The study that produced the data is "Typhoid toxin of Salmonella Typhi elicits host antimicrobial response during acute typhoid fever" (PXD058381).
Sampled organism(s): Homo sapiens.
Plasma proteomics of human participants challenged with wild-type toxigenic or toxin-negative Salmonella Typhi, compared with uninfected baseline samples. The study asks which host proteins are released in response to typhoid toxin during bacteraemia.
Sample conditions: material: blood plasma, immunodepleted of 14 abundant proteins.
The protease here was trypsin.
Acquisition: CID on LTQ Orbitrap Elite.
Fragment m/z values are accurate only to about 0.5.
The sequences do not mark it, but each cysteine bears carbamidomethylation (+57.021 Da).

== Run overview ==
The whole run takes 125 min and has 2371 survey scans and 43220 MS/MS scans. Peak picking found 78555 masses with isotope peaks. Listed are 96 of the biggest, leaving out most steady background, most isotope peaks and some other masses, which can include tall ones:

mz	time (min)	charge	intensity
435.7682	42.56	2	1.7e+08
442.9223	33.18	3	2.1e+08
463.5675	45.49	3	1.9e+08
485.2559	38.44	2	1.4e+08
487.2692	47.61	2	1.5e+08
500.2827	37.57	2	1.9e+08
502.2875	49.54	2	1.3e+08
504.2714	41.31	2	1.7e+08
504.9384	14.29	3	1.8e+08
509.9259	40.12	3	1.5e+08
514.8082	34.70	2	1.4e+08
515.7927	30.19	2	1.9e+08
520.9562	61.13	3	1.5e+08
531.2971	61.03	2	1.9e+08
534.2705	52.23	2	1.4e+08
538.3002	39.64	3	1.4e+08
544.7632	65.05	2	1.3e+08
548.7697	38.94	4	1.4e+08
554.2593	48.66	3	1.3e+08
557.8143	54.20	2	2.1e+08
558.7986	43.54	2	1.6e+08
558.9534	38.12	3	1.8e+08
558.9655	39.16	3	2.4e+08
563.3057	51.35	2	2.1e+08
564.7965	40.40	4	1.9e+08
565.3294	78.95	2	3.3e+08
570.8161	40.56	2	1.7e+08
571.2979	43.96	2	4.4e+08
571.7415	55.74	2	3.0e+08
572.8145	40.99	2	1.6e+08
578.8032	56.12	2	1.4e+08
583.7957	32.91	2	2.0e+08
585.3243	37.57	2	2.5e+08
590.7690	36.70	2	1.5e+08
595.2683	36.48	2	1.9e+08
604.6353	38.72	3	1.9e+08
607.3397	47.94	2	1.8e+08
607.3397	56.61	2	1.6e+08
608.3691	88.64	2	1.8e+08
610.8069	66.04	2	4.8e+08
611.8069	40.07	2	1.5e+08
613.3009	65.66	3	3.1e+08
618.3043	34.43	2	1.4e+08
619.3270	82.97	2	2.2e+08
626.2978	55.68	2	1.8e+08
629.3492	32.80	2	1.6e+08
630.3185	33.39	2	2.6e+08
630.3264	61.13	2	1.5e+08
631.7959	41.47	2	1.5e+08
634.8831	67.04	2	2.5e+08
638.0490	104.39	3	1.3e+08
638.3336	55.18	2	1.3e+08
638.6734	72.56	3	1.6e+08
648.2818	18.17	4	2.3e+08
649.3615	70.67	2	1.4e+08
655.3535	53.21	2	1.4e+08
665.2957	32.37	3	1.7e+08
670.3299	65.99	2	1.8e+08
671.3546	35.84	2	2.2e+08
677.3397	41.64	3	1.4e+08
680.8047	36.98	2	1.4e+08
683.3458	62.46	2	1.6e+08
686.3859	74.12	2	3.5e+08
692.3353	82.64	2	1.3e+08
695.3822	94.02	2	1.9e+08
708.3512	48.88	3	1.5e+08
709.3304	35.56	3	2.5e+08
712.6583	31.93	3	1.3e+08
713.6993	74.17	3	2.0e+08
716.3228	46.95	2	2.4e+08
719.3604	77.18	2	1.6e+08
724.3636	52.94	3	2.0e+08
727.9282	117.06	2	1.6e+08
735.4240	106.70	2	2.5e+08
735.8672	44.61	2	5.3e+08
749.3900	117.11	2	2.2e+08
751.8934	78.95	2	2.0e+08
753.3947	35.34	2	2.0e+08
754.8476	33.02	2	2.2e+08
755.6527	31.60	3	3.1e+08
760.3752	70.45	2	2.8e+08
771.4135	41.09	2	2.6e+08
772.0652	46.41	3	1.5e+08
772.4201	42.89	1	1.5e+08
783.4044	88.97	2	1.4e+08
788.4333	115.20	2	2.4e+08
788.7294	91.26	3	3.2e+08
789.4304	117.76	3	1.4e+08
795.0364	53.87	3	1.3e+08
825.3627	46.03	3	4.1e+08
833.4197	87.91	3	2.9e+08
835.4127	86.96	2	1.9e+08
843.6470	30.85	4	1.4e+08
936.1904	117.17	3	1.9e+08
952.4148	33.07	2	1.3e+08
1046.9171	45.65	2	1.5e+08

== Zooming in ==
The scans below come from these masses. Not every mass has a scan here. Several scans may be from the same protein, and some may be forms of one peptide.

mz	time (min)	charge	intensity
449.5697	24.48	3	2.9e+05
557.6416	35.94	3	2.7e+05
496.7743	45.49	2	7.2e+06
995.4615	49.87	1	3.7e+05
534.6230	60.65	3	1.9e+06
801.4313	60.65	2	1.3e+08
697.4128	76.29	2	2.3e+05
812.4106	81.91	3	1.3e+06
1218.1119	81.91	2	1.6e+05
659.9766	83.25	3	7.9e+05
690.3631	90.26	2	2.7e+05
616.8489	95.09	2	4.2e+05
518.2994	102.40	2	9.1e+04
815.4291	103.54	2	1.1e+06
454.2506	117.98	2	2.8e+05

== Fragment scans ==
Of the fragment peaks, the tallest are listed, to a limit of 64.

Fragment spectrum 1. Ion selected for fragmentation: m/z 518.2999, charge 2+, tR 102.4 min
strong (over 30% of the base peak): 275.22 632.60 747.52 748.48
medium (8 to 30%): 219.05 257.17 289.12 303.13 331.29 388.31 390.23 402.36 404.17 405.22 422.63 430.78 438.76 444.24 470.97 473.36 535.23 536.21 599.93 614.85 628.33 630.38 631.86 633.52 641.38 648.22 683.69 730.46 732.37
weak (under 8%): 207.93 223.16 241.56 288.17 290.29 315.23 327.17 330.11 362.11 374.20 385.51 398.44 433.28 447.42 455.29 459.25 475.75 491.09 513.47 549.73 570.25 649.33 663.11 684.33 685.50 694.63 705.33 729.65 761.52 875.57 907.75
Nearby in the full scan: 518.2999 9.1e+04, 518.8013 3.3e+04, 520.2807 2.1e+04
Candidates, best first:
1. [Formyl]-FLDMLIKK	85%
Source protein: Apolipoprotein B-100 (APOB, P04114)
Peak annotations:
257.17: y2-H2O
275.22: y2
289.12: b2
374.20: y6++
388.31: y3
404.17: b3
430.78: y7++
535.23: b4
536.21: b4 isotope
630.38: b5-H2O
632.60: y5
633.52: y5 isotope
648.22: b5
649.33: b5 isotope
730.46: y6-NH3
747.52: y6
748.48: y6 isotope
761.52: b6

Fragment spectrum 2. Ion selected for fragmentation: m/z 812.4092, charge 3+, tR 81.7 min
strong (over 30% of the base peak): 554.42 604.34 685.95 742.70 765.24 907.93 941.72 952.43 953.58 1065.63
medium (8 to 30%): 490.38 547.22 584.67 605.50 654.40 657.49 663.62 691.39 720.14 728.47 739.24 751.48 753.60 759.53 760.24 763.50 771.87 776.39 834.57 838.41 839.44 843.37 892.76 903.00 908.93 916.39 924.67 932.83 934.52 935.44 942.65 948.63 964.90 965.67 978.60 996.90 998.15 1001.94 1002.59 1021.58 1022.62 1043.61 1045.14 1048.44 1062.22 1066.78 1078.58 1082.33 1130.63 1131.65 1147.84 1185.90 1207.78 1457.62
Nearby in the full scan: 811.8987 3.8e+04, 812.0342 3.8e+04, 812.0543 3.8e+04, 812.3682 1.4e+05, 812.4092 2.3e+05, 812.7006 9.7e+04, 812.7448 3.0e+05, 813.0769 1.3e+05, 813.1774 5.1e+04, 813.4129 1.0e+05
Candidates, best first:
1. AALGKLPQQANDYLNSFNWER	99%
Source protein: Apolipoprotein B-100 (APOB, P04114)
Peak annotations:
547.22: b11++
554.42: b6
604.34: y4
605.50: y4 isotope
685.95: b13++
742.70: b14++
751.48: y5
765.24: y12++ or y19+++
838.41: y6
934.52: y7-H2O
935.44: y7-NH3
941.72: y15++
952.43: y7
953.58: y7 isotope
978.60: b10
998.15: y16++
1062.22: y17++
1065.63: y8
1207.78: b12

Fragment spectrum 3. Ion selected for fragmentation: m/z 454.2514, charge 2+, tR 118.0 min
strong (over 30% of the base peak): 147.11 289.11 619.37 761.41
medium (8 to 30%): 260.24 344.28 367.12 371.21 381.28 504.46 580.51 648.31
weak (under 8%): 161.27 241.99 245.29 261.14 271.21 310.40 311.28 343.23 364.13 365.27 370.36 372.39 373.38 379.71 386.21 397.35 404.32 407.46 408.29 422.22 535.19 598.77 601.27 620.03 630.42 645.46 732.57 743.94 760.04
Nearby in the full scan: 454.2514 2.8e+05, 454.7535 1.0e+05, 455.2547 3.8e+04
Against scan 1, the neutral mass is about 128.10 Da lighter. Shared peaks include that scan's b2, b3, b5 and b6. Moved by the same mass, divided by the ion's charge: that scan's y2 to 147.11 (y1 here), y3 to 260.24 (y2 here), y5 to 504.46 (y4 here), y6 to 619.37 (y5 here), y6++ to 310.40 (y5++ here).
Candidates, best first:
1. [Formyl]-FLDMLIK	80%
Source protein: Apolipoprotein B-100 (APOB, P04114), if the peptide is right
Peak annotations:
147.11: y1
260.24: y2
271.21: b2-H2O
289.11: b2
310.40: y5++
367.12: y6++
373.38: y3
386.21: b3-H2O
404.32: b3
504.46: y4
619.37: y5
630.42: b5-H2O
648.31: b5
732.57: y6
761.41: b6

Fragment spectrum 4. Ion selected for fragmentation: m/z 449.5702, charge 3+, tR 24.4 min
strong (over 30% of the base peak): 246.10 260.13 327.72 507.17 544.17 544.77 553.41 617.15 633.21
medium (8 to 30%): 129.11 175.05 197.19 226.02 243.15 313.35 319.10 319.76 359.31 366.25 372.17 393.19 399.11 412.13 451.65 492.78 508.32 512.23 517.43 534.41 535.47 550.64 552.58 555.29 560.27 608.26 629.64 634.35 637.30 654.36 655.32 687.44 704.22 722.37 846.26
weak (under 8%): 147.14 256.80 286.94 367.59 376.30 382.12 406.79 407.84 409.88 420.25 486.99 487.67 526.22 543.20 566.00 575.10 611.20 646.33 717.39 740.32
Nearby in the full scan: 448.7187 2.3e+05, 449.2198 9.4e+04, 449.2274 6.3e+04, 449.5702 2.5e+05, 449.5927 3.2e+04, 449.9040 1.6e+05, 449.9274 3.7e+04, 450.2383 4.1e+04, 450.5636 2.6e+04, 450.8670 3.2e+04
Candidates, best first:
1. IKDSYDLHDLK	99%
Source protein: Apolipoprotein B-100 (APOB, P04114)
Peak annotations:
129.11: y1-H2O
147.14: y1
243.15: y2-NH3
256.80: y4++
260.13: y2
313.35: y5++
412.13: y10+++
512.23: y4
544.17: b9++
553.41: y9++
617.15: y10++
722.37: b6
740.32: y6

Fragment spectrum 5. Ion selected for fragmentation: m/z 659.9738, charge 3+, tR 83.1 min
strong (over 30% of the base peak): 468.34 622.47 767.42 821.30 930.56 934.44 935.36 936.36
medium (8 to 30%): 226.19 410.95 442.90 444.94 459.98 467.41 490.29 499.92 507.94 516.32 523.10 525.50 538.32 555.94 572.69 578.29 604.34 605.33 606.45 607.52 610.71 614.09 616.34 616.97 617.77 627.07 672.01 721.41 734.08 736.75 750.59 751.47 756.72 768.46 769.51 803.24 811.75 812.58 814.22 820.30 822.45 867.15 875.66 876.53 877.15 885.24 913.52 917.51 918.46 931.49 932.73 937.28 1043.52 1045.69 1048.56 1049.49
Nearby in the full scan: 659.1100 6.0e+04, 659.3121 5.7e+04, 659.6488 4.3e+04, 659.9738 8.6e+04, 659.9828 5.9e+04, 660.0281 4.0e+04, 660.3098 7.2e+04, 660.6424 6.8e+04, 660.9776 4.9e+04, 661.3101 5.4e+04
Candidates, best first: no reliable match

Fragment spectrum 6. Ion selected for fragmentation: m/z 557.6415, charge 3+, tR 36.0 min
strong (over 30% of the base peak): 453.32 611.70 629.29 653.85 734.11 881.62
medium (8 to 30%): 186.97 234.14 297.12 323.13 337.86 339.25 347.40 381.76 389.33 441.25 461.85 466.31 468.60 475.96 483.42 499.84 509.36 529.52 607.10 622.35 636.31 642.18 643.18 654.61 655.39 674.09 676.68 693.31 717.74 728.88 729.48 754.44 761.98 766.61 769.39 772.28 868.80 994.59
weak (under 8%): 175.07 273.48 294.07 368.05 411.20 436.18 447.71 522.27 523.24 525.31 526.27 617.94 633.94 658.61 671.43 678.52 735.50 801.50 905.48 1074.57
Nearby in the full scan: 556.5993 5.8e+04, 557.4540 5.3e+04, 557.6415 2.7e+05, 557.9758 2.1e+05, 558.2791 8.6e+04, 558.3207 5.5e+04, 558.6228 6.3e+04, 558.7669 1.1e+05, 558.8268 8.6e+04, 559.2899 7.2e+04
Candidates, best first:
1. [Formyl]-RHIQNIDIQHLAGK	50%
Source protein: Apolipoprotein B-100 (APOB, P04114), if the peptide is right
Peak annotations:
294.07: a2
339.25: b5++
441.25: y8++
453.32: b7++
525.31: y5
636.31: y6-NH3
734.11: b12++
766.61: y7
881.62: y8
905.48: b7
994.59: y9

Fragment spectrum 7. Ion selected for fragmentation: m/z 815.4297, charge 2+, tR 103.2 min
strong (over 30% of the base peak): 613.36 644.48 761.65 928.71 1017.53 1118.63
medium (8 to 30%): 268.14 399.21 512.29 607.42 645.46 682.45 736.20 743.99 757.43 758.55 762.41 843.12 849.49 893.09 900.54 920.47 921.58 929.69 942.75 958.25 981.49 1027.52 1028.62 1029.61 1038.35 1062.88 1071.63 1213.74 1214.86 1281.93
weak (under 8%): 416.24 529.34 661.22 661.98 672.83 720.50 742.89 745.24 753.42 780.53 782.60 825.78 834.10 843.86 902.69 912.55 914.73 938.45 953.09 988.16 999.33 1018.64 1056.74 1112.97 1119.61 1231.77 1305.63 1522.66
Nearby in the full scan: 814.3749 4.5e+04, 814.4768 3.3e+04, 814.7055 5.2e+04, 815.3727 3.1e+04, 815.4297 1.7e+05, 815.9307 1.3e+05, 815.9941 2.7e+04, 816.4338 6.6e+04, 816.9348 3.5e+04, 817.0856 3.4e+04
Candidates, best first:
1. [Formyl]-VSALLTPAEQTGTWK	80%
2. VS[Formyl]ALLTPAEQTGTWK	5%
Same sequence; the site is what is uncertain.
Source protein: Apolipoprotein B-100 (APOB, P04114)
Peak annotations, assuming the first:
268.14: b3-H2O
399.21: b4
512.29: b5
607.42: y11-H2O++
613.36: b6
672.83: y12++
682.45: a7
720.50: y6
742.89: y14-H2O++
753.42: a8
849.49: y7
920.47: y8
921.58: y8 isotope
1017.53: y9
1018.64: y9 isotope
1118.63: y10
1119.61: y10 isotope
1231.77: y11

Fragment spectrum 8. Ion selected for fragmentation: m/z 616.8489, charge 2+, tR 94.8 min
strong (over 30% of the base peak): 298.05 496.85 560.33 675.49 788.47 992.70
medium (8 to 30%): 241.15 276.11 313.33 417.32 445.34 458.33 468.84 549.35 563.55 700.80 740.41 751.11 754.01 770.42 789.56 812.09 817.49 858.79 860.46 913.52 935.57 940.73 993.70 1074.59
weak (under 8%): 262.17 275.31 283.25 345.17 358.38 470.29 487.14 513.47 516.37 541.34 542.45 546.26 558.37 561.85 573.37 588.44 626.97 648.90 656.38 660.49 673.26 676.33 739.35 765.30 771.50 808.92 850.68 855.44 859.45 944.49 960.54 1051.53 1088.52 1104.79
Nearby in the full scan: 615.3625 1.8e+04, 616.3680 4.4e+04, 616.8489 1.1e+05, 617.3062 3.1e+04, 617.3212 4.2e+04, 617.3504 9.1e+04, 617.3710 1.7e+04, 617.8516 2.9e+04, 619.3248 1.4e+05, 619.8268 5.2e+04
Candidates, best first:
1. [Formyl]-LVGFIDDAVKK	85%
Source protein: Apolipoprotein B-100 (APOB, P04114)
Peak annotations:
241.15: b2
275.31: y2
298.05: b3
417.32: a4
445.34: y4 or b4
496.85: y9++
558.37: b5
560.33: y5
673.26: b6
675.49: y6
676.33: y6 isotope
770.42: b7-H2O
788.47: y7
789.56: y7 isotope
859.45: b8
935.57: y8
992.70: y9
993.70: y9 isotope
1074.59: y10-NH3

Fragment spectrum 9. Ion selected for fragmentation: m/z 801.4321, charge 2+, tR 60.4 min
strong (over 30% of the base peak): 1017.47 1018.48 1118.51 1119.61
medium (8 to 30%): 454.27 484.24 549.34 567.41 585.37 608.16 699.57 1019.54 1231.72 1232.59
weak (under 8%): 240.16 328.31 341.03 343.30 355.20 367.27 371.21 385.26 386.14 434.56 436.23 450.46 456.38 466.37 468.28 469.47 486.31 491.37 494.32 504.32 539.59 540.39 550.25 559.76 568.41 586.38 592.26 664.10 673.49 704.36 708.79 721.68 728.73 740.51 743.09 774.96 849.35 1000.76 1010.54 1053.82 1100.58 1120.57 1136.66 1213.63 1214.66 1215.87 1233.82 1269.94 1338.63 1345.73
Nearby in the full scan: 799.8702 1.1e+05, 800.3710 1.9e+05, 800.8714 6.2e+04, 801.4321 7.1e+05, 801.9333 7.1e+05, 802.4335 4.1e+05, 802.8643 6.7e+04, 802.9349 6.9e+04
Candidates, best first:
1. VSALLTPAEQTGTWK	99%
Source protein: Apolipoprotein B-100 (APOB, P04114)
Peak annotations:
240.16: b3-H2O
343.30: a4
371.21: b4
456.38: a5
466.37: b5-H2O
484.24: b5
491.37: y4
559.76: y10++
567.41: b6-H2O
568.41: b6-H2O isotope
585.37: b6
586.38: b6 isotope
592.26: y5
699.57: y13-H2O++
849.35: y7
1010.54: b10
1017.47: y9
1018.48: y9 isotope
1100.58: y10-H2O
1118.51: y10
1119.61: y10 isotope
1213.63: y11-H2O
1231.72: y11
1232.59: y11 isotope

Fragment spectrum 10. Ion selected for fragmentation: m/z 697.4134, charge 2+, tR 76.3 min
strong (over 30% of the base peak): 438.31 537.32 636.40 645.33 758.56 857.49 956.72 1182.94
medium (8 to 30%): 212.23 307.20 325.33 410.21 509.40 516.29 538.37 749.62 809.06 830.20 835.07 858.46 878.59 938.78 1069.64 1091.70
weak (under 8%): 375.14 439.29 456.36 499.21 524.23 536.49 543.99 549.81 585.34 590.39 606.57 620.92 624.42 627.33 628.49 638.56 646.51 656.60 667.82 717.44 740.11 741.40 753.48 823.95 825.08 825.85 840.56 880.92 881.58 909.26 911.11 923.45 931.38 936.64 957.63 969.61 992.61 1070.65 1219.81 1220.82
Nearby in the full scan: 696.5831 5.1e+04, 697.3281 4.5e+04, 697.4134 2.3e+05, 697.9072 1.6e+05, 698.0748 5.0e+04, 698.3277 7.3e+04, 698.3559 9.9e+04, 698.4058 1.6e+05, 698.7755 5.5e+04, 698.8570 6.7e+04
Candidates, best first:
1. QT[Dehydrated]IIVVLENVQR	85%
Source protein: Apolipoprotein B-100 (APOB, P04114)
Peak annotations:
212.23: b2
307.20: b3-H2O
325.33: b3
410.21: a4
438.31: b4
439.29: b4 isotope
509.40: a5
516.29: y4
537.32: b5
538.37: b5 isotope
627.33: y5-H2O
628.49: y5-NH3
636.40: b6
645.33: y5
646.51: y5 isotope
741.40: y6-NH3
749.62: b7
758.56: y6
840.56: y7-NH3
857.49: y7
858.46: y7 isotope
878.59: b8
956.72: y8
957.63: y8 isotope
992.61: b9
1069.64: y9
1070.65: y9 isotope
1091.70: b10
1182.94: y10
1219.81: b11
1220.82: b11 isotope

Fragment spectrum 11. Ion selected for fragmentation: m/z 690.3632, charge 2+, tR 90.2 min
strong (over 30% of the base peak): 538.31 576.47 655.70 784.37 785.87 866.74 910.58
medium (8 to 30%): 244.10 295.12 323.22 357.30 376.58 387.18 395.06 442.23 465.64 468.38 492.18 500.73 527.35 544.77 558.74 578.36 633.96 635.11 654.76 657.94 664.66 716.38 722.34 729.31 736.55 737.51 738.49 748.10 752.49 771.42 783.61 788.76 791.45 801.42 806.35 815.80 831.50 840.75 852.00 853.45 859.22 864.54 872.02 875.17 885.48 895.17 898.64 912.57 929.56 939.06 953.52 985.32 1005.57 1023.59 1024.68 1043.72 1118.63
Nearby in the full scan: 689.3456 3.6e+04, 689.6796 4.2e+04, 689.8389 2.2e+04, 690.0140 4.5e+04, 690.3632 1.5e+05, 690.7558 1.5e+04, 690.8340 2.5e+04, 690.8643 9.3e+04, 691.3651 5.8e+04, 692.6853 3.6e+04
Candidates, best first:
1. LDQLGTTISFER	99%
Source protein: Apolipoprotein B-100 (APOB, P04114)
Peak annotations:
357.30: b3
442.23: a4
527.35: b5
538.31: y4
576.47: y10++
633.96: y11++
729.31: b7
752.49: y6
853.45: y7
910.58: y8
912.57: b9-NH3
929.56: b9
1005.57: y9-H2O
1023.59: y9
1024.68: y9 isotope

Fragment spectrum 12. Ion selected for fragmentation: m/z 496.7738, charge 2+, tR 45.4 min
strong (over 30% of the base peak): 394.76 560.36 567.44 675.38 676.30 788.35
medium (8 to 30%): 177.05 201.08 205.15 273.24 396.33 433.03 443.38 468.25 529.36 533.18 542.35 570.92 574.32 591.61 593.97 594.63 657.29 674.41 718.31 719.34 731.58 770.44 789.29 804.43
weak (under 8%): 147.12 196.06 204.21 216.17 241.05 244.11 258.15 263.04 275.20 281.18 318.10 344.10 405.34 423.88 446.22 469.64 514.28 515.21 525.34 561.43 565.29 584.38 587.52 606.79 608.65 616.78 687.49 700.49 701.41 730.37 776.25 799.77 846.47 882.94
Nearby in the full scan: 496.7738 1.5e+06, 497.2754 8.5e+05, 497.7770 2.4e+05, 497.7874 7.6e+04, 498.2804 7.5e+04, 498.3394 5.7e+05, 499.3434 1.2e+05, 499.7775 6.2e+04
Against scan 8, the neutral mass is about 240.15 Da lighter. Recurring here: scan 8's y2, y5, y6 and y7. Shifted by that mass: that scan's b5 to 318.10 (b3 here).
Candidates, best first:
1. GFIDDAVKK	99%
Source protein: Apolipoprotein B-100 (APOB, P04114)
Peak annotations:
147.12: y1
177.05: a2
205.15: b2
258.15: y2-NH3
275.20: y2
318.10: b3
394.76: y7++
468.25: y8++
542.35: y5-H2O
560.36: y5
561.43: y5 isotope
657.29: y6-H2O
675.38: y6
676.30: y6 isotope
718.31: b7
770.44: y7-H2O
788.35: y7
789.29: y7 isotope
846.47: b8

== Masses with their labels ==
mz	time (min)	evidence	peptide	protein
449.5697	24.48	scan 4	IKDSYDLHDLK	APOB
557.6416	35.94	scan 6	[Formyl]-RHIQNIDIQHLAGK (uncertain)	APOB, if the peptide is right
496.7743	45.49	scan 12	GFIDDAVKK	APOB
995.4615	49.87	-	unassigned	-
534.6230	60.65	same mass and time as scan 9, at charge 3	VSALLTPAEQTGTWK	APOB
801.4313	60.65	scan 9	VSALLTPAEQTGTWK	APOB
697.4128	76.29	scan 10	QT[Dehydrated]IIVVLENVQR	APOB
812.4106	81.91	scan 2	AALGKLPQQANDYLNSFNWER	APOB
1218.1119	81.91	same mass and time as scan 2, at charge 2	AALGKLPQQANDYLNSFNWER	APOB
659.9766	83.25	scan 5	unassigned	-
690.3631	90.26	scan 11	LDQLGTTISFER	APOB
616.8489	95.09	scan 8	[Formyl]-LVGFIDDAVKK	APOB
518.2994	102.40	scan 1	[Formyl]-FLDMLIKK	APOB
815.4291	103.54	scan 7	[Formyl]-VSALLTPAEQTGTWK (site uncertain)	APOB
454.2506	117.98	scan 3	[Formyl]-FLDMLIK (uncertain)	APOB, if the peptide is right

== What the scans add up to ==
- Scans 1, 2, 4, 7, 8, 9, 10, 11 and 12: 8 peptides of Apolipoprotein B-100 (APOB, P04114). These scans cover residues 1968-1982, 2086-2097, 2113-2133, 2185-2195, 2298-2309, 2393-2403 and 2419-2426 of its 4563 residues. Scans 3 and 6 may belong here too.